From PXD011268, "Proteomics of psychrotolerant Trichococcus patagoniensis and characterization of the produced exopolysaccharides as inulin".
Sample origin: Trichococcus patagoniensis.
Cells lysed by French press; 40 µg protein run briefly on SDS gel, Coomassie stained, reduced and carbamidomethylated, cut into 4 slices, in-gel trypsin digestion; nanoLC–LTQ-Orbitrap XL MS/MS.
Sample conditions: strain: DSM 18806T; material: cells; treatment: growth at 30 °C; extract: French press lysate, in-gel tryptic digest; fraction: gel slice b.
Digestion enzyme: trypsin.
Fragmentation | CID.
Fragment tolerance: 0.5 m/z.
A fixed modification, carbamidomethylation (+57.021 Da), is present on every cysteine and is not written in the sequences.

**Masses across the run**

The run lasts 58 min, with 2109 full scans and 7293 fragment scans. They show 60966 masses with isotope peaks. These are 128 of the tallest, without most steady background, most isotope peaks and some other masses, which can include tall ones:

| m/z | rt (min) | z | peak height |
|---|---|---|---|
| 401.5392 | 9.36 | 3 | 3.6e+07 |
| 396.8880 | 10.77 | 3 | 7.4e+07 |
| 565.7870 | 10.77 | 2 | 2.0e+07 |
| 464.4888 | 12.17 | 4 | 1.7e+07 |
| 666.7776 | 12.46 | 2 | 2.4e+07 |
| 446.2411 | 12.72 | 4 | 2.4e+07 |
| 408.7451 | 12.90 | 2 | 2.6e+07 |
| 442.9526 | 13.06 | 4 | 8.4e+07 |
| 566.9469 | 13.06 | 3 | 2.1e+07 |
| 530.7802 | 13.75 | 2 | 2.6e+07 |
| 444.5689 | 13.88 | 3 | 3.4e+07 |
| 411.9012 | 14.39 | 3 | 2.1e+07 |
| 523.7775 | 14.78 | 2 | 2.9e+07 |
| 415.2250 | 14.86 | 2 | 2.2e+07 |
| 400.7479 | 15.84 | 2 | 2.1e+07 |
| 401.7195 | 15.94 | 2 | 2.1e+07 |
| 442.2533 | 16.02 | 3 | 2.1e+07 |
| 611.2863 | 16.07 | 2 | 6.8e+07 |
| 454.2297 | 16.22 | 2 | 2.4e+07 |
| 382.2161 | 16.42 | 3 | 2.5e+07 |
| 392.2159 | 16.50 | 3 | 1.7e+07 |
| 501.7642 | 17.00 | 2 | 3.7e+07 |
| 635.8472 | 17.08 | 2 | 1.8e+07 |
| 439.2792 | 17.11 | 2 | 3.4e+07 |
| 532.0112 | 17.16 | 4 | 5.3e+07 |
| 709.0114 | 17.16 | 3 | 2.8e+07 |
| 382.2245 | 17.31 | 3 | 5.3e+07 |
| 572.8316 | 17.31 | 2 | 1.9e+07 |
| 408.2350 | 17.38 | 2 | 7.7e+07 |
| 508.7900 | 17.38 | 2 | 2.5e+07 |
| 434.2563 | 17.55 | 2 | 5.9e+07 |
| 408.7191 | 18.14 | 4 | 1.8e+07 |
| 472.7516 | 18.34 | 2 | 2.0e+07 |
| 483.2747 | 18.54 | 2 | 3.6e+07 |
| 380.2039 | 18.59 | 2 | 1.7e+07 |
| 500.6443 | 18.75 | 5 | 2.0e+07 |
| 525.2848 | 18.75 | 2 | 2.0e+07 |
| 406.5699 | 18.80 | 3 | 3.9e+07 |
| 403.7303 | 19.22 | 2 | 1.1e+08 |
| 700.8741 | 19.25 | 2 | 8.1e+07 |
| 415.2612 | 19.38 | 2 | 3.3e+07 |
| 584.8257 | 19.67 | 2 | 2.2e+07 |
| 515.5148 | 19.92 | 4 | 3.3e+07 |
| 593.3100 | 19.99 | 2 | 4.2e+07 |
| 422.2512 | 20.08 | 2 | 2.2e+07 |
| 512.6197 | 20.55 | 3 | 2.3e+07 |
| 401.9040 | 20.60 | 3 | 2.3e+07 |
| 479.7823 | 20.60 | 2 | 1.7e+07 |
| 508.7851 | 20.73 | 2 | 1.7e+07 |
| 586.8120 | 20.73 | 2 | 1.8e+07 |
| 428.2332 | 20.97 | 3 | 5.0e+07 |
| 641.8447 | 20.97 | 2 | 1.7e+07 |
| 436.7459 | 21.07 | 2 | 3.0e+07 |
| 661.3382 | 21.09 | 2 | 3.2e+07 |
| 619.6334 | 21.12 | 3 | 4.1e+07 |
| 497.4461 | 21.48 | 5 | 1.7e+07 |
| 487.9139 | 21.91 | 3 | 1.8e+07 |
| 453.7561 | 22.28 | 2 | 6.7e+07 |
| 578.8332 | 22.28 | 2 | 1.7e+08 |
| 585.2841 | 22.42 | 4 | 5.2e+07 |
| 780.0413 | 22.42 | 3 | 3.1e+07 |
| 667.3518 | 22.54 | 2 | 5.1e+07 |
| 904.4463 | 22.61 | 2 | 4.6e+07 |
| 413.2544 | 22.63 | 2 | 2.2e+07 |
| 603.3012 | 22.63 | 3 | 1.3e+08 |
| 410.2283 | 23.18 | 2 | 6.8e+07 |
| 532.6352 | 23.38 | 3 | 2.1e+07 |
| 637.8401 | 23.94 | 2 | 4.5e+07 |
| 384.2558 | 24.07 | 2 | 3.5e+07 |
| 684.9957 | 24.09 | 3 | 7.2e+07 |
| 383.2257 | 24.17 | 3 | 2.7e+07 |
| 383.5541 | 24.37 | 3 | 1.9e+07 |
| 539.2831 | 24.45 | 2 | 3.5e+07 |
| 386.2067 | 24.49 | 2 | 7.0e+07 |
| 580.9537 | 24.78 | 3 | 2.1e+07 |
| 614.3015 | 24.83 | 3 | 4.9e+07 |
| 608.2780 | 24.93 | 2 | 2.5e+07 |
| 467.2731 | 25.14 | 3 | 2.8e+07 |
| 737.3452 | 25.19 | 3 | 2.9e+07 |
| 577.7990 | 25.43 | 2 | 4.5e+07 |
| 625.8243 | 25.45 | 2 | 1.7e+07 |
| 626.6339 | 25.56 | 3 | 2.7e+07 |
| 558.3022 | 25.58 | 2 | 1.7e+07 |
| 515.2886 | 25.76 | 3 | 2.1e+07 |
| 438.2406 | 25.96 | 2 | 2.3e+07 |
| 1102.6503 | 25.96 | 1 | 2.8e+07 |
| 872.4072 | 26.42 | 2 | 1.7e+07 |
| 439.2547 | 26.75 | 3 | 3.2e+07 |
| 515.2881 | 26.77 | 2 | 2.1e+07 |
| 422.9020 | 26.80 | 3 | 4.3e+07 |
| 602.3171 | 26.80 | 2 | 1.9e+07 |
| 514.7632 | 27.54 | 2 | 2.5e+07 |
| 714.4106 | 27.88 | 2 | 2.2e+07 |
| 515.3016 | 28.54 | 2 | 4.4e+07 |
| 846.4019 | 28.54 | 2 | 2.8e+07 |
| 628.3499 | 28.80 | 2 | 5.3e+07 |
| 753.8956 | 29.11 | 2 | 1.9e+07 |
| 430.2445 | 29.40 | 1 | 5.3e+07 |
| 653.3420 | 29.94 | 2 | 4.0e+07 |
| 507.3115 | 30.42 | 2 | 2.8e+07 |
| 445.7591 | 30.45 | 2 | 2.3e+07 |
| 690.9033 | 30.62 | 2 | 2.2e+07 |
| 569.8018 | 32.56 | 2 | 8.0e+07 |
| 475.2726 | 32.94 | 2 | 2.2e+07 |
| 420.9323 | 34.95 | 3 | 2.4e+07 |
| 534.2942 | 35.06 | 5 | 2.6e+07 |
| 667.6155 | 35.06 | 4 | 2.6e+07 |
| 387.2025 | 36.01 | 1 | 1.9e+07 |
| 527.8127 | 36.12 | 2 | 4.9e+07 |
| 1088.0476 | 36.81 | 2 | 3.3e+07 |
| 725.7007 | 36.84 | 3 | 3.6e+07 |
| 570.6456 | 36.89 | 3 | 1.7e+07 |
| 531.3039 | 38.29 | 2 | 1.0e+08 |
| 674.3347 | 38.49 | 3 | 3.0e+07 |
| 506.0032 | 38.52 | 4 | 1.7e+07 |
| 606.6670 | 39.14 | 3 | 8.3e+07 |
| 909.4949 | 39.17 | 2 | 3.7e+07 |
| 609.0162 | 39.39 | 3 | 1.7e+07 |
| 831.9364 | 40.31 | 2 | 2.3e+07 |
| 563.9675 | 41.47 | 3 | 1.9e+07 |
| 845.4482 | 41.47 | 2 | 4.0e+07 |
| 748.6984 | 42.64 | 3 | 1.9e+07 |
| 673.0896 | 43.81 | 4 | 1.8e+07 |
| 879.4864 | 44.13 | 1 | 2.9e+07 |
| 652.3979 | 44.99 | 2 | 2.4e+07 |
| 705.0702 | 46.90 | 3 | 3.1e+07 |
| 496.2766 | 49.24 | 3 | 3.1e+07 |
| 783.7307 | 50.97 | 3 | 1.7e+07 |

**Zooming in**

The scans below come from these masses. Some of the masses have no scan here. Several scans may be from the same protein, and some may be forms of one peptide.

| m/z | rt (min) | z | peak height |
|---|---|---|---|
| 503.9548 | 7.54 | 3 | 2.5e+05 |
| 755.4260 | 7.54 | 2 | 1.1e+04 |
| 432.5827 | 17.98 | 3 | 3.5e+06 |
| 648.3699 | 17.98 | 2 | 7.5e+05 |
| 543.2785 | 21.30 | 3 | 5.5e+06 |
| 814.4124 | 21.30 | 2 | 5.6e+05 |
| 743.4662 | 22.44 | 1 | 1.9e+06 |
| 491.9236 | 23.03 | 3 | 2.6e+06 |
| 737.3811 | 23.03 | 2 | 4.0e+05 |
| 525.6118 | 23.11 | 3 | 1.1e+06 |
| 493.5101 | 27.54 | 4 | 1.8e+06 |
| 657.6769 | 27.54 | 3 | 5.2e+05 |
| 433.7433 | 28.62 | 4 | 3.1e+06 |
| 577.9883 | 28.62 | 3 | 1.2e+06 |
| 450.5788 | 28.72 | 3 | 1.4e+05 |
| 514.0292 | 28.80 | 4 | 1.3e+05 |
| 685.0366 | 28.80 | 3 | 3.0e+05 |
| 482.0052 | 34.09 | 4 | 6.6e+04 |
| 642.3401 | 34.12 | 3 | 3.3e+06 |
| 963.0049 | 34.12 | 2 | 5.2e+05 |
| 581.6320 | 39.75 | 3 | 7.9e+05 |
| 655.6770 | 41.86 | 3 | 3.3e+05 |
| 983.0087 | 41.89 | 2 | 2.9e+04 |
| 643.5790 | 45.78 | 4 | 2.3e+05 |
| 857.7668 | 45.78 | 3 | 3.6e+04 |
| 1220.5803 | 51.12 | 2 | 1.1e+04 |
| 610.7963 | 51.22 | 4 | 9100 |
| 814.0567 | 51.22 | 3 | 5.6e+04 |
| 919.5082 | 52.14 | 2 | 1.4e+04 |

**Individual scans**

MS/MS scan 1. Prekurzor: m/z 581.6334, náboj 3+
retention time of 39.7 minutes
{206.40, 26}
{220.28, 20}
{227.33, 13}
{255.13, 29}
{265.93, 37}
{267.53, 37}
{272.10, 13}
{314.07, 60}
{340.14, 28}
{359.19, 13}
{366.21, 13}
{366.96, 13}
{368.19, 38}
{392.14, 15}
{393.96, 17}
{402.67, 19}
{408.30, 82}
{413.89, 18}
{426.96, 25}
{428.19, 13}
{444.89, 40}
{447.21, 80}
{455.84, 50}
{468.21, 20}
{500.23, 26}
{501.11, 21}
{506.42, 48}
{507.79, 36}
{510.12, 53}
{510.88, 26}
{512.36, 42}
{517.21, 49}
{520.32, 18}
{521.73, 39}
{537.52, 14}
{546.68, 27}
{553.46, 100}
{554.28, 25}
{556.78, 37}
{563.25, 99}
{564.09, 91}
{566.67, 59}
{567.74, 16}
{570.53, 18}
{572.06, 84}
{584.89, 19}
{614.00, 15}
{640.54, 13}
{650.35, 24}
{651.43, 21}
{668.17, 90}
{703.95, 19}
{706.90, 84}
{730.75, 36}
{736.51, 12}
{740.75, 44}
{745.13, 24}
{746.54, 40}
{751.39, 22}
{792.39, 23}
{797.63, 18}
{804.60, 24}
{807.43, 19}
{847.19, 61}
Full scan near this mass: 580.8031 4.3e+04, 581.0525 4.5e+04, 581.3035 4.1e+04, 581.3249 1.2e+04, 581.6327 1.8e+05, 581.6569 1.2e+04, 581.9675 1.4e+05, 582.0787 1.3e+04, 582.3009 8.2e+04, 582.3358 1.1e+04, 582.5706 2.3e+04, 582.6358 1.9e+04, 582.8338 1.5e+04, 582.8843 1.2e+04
Assigned peaks: none
Candidate: unidentified

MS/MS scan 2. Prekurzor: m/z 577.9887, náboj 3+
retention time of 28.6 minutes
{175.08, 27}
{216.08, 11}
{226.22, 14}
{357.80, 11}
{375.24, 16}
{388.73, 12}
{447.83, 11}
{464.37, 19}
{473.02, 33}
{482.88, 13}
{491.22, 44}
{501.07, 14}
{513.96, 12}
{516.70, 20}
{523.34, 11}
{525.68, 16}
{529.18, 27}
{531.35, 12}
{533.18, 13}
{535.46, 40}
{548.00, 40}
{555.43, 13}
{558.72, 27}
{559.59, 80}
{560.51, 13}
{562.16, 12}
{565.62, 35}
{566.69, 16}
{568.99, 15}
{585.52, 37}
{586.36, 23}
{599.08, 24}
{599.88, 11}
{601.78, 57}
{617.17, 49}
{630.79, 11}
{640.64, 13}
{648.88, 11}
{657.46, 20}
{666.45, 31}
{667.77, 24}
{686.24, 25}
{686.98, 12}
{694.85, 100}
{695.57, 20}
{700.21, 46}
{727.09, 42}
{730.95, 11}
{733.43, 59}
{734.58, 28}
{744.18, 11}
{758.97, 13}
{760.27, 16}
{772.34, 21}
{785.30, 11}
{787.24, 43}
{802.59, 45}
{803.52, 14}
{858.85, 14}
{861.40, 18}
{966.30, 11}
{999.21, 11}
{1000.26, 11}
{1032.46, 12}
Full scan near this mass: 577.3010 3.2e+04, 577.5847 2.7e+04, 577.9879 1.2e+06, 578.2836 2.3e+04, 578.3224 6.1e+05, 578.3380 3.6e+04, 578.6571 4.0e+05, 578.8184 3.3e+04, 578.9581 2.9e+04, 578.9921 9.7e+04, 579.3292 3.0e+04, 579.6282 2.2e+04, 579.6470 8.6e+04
Assigned peaks: y13^2 at 694.85; y6 at 733.43; y11^2 at 601.78; b8 at 700.21; y15^2 at 802.59; b11-18^2 at 491.22; y15^3 at 535.46; y12^2 at 666.45; y6+i at 734.58; y1 at 175.08; y5 at 586.36; y9^2 at 516.70; y7 at 861.40; y14^2 at 758.97; b13^2 at 630.79; b3 at 216.08
Candidate: GASKGEGLGNKFLANIR, 99%

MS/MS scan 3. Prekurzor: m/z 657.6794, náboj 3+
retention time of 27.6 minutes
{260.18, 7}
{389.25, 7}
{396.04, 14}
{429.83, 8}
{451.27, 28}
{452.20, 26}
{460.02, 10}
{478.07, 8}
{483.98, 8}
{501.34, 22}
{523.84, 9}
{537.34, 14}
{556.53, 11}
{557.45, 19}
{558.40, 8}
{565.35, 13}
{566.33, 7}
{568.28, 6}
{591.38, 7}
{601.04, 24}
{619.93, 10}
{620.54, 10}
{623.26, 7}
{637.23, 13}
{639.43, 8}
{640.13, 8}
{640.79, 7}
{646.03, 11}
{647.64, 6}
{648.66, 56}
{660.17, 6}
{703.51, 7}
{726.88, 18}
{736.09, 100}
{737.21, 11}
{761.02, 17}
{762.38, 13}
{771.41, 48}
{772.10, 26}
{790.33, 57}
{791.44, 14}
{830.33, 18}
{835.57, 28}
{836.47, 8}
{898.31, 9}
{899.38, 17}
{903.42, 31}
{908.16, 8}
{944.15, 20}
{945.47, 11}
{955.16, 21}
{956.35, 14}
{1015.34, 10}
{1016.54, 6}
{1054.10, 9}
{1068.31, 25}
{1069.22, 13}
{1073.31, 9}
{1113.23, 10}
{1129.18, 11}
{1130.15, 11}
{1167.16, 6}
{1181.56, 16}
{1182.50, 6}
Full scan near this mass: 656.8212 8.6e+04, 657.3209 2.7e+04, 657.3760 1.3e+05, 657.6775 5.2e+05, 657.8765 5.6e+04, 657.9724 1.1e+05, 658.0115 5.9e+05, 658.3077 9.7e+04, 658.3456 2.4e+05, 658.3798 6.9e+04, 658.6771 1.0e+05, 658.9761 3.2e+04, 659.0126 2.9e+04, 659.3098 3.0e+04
Assigned peaks: y13^2 at 736.09; y6 at 790.33; y14^2 at 771.41; y7 at 903.42; y15^2 at 835.57; y3 at 451.27; b5 at 501.34; y15^3 at 557.45; b15^2 at 761.02; b17^2 at 899.38; b12 at 1181.56; y6+i at 791.44; y9^2 at 537.34; b14^2 at 703.51; y11^2 at 623.26; b12^2 at 591.38; b12+i at 1182.50; b13^2 at 660.17
Candidate: LGMKAPQTAGIIHSDFER, 99%

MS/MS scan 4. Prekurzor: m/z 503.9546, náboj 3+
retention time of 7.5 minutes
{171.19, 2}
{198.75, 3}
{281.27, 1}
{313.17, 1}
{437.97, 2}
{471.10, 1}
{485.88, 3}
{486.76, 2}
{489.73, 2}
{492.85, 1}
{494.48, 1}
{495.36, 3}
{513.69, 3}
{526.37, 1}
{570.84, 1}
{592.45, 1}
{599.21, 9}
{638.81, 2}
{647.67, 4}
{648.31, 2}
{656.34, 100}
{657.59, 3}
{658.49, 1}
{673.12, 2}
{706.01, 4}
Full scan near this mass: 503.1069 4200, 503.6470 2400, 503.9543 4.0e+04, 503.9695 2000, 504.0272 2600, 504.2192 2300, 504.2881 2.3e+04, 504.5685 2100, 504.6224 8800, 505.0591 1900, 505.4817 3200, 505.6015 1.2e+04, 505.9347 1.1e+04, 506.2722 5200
Assigned peaks: y12^2 at 656.34; y11^2 at 599.21; y13^2 at 706.01; y9^2 at 513.69; y12^3 at 437.97
Candidate: VVNGNPNVKPSTRK, 90%

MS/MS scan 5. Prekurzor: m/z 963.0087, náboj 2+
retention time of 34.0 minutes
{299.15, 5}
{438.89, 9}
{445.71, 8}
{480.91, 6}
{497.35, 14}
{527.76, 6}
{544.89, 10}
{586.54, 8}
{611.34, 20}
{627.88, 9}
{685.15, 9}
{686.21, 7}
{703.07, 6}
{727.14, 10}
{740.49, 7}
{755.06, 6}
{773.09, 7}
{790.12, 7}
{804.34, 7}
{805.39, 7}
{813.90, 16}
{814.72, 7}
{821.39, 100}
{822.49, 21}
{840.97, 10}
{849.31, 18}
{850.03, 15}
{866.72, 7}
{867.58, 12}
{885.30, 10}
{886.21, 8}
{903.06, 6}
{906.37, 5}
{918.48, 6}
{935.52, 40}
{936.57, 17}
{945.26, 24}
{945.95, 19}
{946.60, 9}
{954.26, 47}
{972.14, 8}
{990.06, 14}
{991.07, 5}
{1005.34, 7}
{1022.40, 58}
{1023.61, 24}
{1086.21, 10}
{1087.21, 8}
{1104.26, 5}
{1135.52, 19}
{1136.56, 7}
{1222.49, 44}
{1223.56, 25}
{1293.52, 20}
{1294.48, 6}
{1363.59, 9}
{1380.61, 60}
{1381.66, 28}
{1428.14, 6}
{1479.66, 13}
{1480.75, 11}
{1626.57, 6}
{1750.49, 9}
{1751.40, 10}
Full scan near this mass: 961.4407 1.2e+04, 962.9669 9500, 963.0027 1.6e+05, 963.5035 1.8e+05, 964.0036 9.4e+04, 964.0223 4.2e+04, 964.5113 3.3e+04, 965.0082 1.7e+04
Assigned peaks: y7 at 821.39; y13 at 1380.61; y9 at 1022.40; parent-18^2 at 954.26; y11 at 1222.49; y8 at 935.52; y13+i at 1381.66; y11+i at 1223.56; y7+i at 822.49; y5 at 611.34; y12 at 1293.52; y10 at 1135.52; y16^2 at 849.31; y8+i at 936.57; y15^2 at 813.90; y4 at 497.35; y14 at 1479.66; y14+i at 1480.75; b9-18 at 885.30; y13-17 at 1363.59; b7-18 at 685.15; b9-18+i at 886.21; b8 at 790.12; y7-17 at 804.34; y10+i at 1136.56; y14^2 at 740.49; y9-17 at 1005.34; y8-17 at 918.48; y12+i at 1294.48; y15 at 1626.57; b7 at 703.07; b11 at 1104.26; b3 at 299.15
Candidate: NIAFVSASLSNPINGQHR, 99%

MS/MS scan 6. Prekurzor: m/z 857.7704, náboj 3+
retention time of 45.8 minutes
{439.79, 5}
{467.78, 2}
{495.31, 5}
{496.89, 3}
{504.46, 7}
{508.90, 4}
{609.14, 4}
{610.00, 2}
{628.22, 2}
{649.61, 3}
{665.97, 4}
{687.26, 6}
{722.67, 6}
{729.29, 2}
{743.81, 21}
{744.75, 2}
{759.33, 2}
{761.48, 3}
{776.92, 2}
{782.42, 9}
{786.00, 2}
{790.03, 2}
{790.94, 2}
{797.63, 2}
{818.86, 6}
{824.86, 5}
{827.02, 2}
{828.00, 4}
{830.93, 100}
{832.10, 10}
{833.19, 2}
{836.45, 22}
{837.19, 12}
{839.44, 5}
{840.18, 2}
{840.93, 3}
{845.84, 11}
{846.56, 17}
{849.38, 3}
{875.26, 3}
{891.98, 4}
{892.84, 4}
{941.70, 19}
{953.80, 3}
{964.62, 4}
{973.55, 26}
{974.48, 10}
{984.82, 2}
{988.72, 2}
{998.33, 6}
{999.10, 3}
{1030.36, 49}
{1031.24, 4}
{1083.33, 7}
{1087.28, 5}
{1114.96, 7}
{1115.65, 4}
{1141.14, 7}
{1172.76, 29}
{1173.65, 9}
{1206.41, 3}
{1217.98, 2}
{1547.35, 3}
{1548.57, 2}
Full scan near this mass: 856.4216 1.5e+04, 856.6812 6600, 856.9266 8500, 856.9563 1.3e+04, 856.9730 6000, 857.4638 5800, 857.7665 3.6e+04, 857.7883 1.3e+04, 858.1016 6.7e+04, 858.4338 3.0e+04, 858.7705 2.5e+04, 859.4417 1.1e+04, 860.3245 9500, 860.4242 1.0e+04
Assigned peaks: y17^2 at 1030.36; y20^2 at 1172.76; y19^3 at 743.81; y20^3 at 782.42; y8^2 at 504.46; y7^2 at 439.79; y15^2 at 891.98; y13^2 at 790.03
Candidate: QVDGIIYM(+15.99)GNKITDELRAEFSR, 90%

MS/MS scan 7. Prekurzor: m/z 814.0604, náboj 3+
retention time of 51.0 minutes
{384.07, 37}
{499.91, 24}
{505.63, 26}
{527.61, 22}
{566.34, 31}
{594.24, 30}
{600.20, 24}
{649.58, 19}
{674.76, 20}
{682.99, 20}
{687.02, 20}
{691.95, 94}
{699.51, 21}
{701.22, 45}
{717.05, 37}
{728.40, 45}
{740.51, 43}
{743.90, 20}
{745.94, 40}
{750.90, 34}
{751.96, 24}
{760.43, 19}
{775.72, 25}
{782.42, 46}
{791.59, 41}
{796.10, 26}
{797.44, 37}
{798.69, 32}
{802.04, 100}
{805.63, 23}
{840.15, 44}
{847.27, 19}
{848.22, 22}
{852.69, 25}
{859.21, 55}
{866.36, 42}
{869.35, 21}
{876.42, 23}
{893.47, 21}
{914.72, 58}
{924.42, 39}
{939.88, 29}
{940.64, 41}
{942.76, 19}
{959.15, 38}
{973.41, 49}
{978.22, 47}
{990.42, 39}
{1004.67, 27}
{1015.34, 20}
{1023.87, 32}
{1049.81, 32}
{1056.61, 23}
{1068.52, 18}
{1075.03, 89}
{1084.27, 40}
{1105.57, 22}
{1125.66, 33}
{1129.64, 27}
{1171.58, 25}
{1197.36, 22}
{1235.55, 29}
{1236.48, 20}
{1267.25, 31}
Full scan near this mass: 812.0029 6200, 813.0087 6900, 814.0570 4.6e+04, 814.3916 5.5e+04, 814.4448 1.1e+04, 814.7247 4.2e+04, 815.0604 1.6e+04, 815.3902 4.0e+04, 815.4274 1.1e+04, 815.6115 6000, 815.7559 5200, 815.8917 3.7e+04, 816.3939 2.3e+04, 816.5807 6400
Assigned peaks: b7 at 728.40; b9 at 940.64; y19^2 at 1084.27; b17^2 at 924.42; y13^2 at 750.90; y5 at 594.24; y12^2 at 687.02; b10 at 1068.52
Candidate: DASPEEVLVQEINTGTYAFDNK, 90%

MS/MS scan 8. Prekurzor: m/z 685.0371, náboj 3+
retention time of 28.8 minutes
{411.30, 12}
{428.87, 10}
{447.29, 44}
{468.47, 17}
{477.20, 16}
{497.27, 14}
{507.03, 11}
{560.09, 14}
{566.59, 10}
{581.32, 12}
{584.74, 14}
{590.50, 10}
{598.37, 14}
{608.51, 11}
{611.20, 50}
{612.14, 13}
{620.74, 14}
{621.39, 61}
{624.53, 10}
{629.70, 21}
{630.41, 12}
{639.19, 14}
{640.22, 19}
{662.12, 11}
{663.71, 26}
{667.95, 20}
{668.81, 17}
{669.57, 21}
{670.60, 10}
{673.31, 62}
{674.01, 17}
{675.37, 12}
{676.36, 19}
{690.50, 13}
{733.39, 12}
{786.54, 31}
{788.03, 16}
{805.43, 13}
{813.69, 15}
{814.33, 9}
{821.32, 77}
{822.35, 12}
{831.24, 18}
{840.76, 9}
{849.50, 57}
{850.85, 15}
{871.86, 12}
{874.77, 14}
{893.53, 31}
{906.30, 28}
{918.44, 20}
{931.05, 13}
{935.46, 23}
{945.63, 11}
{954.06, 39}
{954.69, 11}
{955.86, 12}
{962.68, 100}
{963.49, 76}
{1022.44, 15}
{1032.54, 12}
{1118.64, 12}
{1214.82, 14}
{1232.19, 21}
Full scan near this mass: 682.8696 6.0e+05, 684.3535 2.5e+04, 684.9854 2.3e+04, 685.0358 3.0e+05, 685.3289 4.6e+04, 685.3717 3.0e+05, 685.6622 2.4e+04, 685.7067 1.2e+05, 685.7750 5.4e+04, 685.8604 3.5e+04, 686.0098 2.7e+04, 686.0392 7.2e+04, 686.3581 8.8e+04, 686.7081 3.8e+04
Against scan 5, this peptide measures about 128.09 Da heavier. Shared peaks include that scan's y4, y5, y7, y8, y9 and y16^2. Moved by the same mass: scan 5's b8 to 918.44 (b9 here).
Assigned peaks: y18^2 at 962.68; y7 at 821.32; b6 at 673.31; y16^2 at 849.50; y5 at 611.20; y18-18^2 at 954.06; y8 at 935.46; b9 at 918.44; y9 at 1022.44; y4 at 497.27; y5+i at 612.14; b18-18^2 at 931.05; y7+i at 822.35; b17^2 at 871.86; y7^2 at 411.30; b8-17 or y15^2 at 814.33
Candidate: KNIAFVSASLSNPINGQHR, 99%

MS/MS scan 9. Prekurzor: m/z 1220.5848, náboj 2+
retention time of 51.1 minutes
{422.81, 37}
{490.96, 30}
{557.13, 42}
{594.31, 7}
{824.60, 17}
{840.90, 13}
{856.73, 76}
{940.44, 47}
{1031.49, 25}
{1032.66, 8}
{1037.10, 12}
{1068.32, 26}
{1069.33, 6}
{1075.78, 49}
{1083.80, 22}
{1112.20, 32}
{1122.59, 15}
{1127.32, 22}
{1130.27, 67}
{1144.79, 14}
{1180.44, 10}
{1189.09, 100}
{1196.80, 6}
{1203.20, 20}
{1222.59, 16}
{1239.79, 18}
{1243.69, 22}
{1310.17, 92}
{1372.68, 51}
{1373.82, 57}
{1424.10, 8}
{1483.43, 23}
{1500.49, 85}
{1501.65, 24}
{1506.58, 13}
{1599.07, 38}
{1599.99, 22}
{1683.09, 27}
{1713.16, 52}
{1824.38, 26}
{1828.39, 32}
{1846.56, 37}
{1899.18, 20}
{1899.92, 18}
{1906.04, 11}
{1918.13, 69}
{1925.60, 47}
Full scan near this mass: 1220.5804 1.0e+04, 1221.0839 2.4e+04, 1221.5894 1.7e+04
Same neutral mass as scan 7, in a different charge state and at about the same time. Shared peaks include that scan's b9, b10, y5 and y19^2.
Assigned peaks: y13 at 1500.49; y15^2 at 856.73; y10 at 1130.27; y12 at 1372.68; b9 at 940.44; b17 at 1846.56; b10 at 1068.32; y13+i at 1501.65; y13-17 at 1483.43; y19^2 at 1083.80; y20^2 at 1127.32; y11 at 1243.69; b11-17 at 1180.44; y5 at 594.31; b10+i at 1069.33
Candidate: DASPEEVLVQEINTGTYAFDNK, 90%

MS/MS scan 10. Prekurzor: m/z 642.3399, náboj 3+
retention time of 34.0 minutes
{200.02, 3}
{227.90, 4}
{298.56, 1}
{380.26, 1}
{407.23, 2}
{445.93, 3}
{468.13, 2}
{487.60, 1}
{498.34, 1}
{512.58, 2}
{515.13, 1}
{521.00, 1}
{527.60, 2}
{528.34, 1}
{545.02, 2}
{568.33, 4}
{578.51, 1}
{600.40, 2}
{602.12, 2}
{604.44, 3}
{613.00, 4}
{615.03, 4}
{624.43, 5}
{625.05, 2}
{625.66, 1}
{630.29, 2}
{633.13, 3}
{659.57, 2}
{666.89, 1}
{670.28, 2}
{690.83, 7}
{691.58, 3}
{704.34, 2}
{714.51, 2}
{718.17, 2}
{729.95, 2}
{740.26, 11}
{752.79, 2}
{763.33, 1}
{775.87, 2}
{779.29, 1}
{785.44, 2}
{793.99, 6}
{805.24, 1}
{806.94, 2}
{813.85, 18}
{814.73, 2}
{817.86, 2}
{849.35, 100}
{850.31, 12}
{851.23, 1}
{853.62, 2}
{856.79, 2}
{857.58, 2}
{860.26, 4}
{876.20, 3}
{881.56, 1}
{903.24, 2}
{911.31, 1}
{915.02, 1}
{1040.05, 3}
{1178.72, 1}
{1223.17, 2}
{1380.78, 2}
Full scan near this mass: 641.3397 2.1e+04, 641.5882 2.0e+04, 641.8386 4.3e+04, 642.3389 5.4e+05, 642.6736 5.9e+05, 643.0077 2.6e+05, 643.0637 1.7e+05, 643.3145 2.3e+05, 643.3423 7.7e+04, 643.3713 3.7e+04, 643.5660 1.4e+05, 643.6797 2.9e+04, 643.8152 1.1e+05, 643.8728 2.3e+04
The same neutral mass as scan 5, in a different charge state and at about the same time. Shared peaks include scan 5's y14^2, y15^2 and y16^2.
Assigned peaks: y16^2 at 849.35; y15^2 at 813.85; y14^2 at 740.26; y13^2 at 690.83; b6-17 at 615.03; y10^2 at 568.33; b2 at 227.90; a2 at 200.02; b4 at 445.93; y17^3 at 604.44; b5 at 545.02; y8^2 at 468.13
Candidate: NIAFVSASLSNPINGQHR, 90%

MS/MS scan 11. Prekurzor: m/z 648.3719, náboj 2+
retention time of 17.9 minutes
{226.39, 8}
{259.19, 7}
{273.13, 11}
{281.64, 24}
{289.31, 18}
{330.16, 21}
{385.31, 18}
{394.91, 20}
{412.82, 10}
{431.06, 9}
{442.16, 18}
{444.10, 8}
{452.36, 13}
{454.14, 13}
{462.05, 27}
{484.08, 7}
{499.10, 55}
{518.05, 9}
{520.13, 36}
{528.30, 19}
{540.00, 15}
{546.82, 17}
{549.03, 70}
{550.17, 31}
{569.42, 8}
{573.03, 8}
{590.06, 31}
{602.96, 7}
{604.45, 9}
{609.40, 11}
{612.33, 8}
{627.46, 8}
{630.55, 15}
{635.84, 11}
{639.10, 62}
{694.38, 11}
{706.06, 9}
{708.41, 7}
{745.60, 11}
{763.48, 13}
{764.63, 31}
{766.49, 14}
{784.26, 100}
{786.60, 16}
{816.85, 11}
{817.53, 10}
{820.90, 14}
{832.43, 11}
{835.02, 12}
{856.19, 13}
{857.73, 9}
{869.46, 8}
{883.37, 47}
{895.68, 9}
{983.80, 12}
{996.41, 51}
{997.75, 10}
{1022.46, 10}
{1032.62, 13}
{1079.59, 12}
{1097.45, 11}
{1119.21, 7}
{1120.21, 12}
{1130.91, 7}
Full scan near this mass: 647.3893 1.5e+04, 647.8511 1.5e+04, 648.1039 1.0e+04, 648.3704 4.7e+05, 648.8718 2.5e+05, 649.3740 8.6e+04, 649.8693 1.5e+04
Assigned peaks: y8 at 784.26; y11^2 at 549.03; parent-18^2 at 639.10; y10^2 at 499.10; y10 at 996.41; y9 at 883.37; y6 at 590.06; y4 at 462.05; y9^2 at 442.16; y11 at 1097.45; a11 at 1022.46; y4-18 at 444.10; b6 at 569.42
Candidate: VVTIVGHGADTVK, 99%

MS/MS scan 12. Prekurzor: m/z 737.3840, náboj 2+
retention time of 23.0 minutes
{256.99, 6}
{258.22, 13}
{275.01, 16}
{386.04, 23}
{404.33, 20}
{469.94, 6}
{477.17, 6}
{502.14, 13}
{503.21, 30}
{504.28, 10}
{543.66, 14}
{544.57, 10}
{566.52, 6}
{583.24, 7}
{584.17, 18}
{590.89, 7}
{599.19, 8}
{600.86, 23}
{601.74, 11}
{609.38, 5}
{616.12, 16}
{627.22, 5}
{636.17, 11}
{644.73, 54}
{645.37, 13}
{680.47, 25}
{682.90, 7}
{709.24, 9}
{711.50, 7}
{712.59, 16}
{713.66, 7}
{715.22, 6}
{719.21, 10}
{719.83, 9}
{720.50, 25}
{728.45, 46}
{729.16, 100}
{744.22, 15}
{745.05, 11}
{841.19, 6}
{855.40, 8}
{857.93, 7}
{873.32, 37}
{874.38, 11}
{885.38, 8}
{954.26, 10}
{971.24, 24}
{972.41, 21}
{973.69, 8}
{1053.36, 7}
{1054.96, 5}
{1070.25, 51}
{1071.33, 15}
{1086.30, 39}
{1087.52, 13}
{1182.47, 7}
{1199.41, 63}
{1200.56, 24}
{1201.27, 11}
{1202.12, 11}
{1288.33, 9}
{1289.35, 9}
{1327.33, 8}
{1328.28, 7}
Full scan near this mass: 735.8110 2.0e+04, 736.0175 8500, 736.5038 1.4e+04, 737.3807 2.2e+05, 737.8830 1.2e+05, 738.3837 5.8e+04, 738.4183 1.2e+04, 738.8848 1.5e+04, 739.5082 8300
Assigned peaks: parent-17^2 at 729.16; b11 at 1199.41; y11^2 at 644.73; b10 at 1070.25; parent-18^2 at 728.45; y9 at 1086.30; y7 at 873.32; y4 at 503.21; y12^2 at 680.47; b11+i at 1200.56; b9 at 971.24; y3-18 at 386.04; b6-17 at 584.17; y5 at 616.12; y2 at 275.01; y6 at 744.22; b10+i at 1071.33; y9^2 at 543.66; b5 at 502.14; y7+i at 874.38; y10 at 1201.27; b9-17 at 954.26; y4+i at 504.28; y11 at 1288.33; y11+i at 1289.35; b12 at 1327.33; y5-17 at 599.19; b12+i at 1328.28; b11-17 at 1182.47; b6-18 at 583.24; b10-17 at 1053.36; y2-18 at 256.99; b8-17 at 841.19
Candidate: NASDNVEKIVEQK, 99%

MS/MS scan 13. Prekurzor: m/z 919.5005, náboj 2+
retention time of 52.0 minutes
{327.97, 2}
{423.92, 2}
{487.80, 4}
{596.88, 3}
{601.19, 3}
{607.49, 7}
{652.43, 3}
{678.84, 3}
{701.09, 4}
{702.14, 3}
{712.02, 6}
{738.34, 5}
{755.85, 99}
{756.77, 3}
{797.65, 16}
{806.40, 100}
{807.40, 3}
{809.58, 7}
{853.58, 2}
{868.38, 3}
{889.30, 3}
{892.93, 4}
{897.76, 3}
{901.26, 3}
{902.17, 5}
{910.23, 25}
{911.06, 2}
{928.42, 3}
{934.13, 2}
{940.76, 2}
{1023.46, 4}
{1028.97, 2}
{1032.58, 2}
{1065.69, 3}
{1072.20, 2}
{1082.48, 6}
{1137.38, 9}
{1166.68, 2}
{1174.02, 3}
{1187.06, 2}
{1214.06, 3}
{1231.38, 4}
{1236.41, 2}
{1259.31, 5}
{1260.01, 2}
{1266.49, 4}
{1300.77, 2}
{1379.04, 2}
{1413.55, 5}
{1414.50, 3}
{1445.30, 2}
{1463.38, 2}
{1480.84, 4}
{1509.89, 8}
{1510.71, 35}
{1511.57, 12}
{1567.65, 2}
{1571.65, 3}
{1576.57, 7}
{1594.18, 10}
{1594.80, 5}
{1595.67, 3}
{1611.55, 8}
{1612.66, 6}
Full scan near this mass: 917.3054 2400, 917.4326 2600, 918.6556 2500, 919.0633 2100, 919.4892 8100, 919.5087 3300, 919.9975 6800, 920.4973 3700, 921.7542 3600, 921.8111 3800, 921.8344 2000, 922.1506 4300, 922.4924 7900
Assigned peaks: y14^2 at 806.40; y13^2 at 755.85; y13 at 1510.71; y13+i at 1511.57; y10 at 1137.38; y14 at 1611.55; b14-18 at 1576.57; b10-18 at 1082.48; y14+i at 1612.66; y12 at 1413.55; y6 at 738.34; b11 at 1231.38; y9 at 1023.46; b6 at 701.09; y11 at 1266.49; y12+i at 1414.50; b8 at 928.42
Candidate: LITPFENITAMYSLPK, 99%

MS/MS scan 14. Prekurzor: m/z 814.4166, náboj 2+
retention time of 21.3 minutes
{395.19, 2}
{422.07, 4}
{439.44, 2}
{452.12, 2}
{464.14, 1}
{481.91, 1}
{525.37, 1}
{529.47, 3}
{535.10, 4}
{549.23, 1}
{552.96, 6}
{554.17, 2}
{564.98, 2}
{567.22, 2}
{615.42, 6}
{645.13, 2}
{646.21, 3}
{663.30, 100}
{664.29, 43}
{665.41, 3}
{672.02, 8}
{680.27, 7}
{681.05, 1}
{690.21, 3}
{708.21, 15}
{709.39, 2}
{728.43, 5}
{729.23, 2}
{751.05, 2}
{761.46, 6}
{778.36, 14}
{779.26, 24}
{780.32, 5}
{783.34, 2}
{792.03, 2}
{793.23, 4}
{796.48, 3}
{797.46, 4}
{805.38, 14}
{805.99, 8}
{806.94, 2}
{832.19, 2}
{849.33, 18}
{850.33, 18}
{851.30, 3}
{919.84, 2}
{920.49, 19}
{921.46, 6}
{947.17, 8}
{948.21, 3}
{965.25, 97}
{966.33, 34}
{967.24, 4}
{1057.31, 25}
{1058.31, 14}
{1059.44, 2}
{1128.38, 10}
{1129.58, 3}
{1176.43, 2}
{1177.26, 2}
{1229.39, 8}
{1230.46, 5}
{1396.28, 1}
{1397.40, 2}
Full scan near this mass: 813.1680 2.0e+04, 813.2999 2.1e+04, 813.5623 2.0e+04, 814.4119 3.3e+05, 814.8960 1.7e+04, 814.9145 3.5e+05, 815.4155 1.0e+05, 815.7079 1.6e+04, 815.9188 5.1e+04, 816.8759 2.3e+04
Assigned peaks: y6 at 663.30; b10 at 965.25; y6+i at 664.29; b10+i at 966.33; y10 at 1057.31; b8 at 779.26; y9 at 920.49; b9 at 850.33; y8 at 849.33; b7 at 708.21; parent-18^2 at 805.38; y7 at 778.36; y10+i at 1058.31; y11 at 1128.38; b10-18 at 947.17; y12 at 1229.39; a7 at 680.27; y9+i at 921.46; y12^2 at 615.42; b8+i at 780.32; y12+i at 1230.46; y14^2 at 728.43; y6-17 at 646.21; b10-18+i at 948.21; b9+i at 851.30; b7-18 at 690.21; y4 at 452.12; b12 at 1176.43; b7+i at 709.39
Candidate: ATILTAHAADPNGYGR, 99%

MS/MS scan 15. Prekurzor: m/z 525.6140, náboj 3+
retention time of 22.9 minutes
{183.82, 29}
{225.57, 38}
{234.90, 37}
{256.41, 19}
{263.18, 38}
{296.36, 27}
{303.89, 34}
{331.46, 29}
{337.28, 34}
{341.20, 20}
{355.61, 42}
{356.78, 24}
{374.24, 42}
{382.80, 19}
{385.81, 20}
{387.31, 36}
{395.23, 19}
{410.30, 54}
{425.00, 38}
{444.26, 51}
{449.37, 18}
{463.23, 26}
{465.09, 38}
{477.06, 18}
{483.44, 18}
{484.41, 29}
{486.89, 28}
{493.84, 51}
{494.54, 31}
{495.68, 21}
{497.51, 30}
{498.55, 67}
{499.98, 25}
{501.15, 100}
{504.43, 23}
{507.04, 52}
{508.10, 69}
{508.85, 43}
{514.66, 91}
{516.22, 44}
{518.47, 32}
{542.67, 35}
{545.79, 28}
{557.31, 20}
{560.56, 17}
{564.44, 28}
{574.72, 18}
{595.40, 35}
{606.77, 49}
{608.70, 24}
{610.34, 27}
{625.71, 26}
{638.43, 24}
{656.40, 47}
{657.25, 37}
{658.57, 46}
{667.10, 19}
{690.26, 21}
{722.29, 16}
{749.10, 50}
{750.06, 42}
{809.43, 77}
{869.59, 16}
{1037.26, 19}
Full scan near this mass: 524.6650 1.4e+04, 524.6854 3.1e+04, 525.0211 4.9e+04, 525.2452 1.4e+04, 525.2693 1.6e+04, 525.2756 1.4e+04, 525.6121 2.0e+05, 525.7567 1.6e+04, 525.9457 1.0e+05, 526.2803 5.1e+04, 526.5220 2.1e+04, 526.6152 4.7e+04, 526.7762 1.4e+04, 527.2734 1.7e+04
Assigned peaks: none
Candidate: no reliable match

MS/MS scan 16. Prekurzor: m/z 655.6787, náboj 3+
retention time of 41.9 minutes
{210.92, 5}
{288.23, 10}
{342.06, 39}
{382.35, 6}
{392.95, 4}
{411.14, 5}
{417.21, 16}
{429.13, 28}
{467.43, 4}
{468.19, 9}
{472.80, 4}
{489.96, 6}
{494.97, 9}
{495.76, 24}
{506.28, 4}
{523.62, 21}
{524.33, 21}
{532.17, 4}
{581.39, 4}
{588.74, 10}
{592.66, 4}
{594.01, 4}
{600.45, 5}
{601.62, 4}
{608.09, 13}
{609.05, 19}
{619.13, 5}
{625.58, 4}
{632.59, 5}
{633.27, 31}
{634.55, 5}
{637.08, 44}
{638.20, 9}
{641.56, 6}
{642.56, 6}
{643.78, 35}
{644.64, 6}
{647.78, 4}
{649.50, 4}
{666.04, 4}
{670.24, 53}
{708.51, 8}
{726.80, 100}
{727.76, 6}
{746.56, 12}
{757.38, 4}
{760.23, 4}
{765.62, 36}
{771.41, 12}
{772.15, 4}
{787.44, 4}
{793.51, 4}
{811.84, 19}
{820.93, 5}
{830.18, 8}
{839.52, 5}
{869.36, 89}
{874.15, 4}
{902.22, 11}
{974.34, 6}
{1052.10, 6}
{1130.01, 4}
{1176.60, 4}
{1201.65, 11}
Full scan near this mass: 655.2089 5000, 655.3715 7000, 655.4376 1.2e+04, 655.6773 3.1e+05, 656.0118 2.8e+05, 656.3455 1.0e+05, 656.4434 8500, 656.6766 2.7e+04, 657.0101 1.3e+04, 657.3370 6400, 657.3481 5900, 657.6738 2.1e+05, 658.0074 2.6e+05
Compared with scan 6, the neutral mass is about 606.28 Da lighter. Moved by the same mass, divided by the ion's charge: scan 6's y15^2 to 588.74 (y10^2 here), y17^2 to 726.80 (y12^2 here), y20^2 to 869.36 (y15^2 here).
Assigned peaks: y12^2 at 726.80; y15^2 at 869.36; y11^2 at 670.24; y5 at 633.27; y9^2 at 523.62; y14^2 at 811.84; y3 at 417.21; b7-18 at 771.41; y6 at 746.56; b11-18 at 1201.65; y10^2 at 588.74; y2 at 288.23; y8^2 at 494.97; b15^2 at 839.52; y4 at 532.17; y10 at 1176.60
Candidate: QVDGIIYMGNKITDELR, 99%

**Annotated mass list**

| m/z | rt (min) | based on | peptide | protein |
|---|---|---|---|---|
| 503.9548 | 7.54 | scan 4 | VVNGNPNVKPSTRK | Catabolite control protein A (A0A2T5IKK2) |
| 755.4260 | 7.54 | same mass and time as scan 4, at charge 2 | VVNGNPNVKPSTRK | Catabolite control protein A (A0A2T5IKK2) |
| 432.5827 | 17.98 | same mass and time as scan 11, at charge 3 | VVTIVGHGADTVK | glmU |
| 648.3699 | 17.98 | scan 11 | VVTIVGHGADTVK | glmU |
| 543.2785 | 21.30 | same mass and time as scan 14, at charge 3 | ATILTAHAADPNGYGR | glmU |
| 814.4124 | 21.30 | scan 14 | ATILTAHAADPNGYGR | glmU |
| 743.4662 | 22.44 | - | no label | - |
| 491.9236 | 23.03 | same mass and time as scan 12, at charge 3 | NASDNVEKIVEQK | glmU |
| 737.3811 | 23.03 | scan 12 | NASDNVEKIVEQK | glmU |
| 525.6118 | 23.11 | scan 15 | no label | - |
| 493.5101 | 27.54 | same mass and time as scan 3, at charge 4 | LGMKAPQTAGIIHSDFER | ychF |
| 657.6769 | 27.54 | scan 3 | LGMKAPQTAGIIHSDFER | ychF |
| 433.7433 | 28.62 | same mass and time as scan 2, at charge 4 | GASKGEGLGNKFLANIR | ychF |
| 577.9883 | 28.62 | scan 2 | GASKGEGLGNKFLANIR | ychF |
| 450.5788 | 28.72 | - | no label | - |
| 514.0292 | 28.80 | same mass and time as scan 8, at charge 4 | KNIAFVSASLSNPINGQHR | Catabolite control protein A (A0A2T5IKK2) |
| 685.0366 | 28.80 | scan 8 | KNIAFVSASLSNPINGQHR | Catabolite control protein A (A0A2T5IKK2) |
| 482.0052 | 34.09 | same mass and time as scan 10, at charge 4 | NIAFVSASLSNPINGQHR | Catabolite control protein A (A0A2T5IKK2) |
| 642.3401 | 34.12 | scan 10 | NIAFVSASLSNPINGQHR | Catabolite control protein A (A0A2T5IKK2) |
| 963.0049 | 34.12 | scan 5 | NIAFVSASLSNPINGQHR | Catabolite control protein A (A0A2T5IKK2) |
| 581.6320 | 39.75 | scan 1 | no label | - |
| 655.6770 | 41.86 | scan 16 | QVDGIIYMGNKITDELR | Catabolite control protein A (A0A2T5IKK2) |
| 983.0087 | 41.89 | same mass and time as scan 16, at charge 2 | QVDGIIYMGNKITDELR | Catabolite control protein A (A0A2T5IKK2) |
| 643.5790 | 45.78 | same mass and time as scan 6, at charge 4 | QVDGIIYM(+15.99)GNKITDELRAEFSR | Catabolite control protein A (A0A2T5IKK2) |
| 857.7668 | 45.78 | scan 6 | QVDGIIYM(+15.99)GNKITDELRAEFSR | Catabolite control protein A (A0A2T5IKK2) |
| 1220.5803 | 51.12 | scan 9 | DASPEEVLVQEINTGTYAFDNK | glmU |
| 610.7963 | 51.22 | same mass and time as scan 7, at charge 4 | DASPEEVLVQEINTGTYAFDNK | glmU |
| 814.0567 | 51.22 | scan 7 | DASPEEVLVQEINTGTYAFDNK | glmU |
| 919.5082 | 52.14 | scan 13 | LITPFENITAMYSLPK | V/A-type H+-transporting ATPase subunit I (A0A2T5IRF8) |

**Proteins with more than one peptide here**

- Scans 2 and 3: 2 peptides of Ribosome-binding ATPase YchF (ychF, A0A2T5IIE0). These scans cover residues 79-95 and 300-317 of its 366 residues.
- Scans 4, 5, 6, 8, 10 and 16: 5 peptides of Catabolite control protein A (C8U37_109115, A0A2T5IKK2). These scans cover residues 25-38, 119-140 and 181-199 of its 336 residues.
- Scans 7, 9, 11, 12 and 14: 4 peptides of Bifunctional protein GlmU (glmU, A0A2T5IPB8). These scans cover residues 49-61, 126-141 and 145-179 of its 458 residues.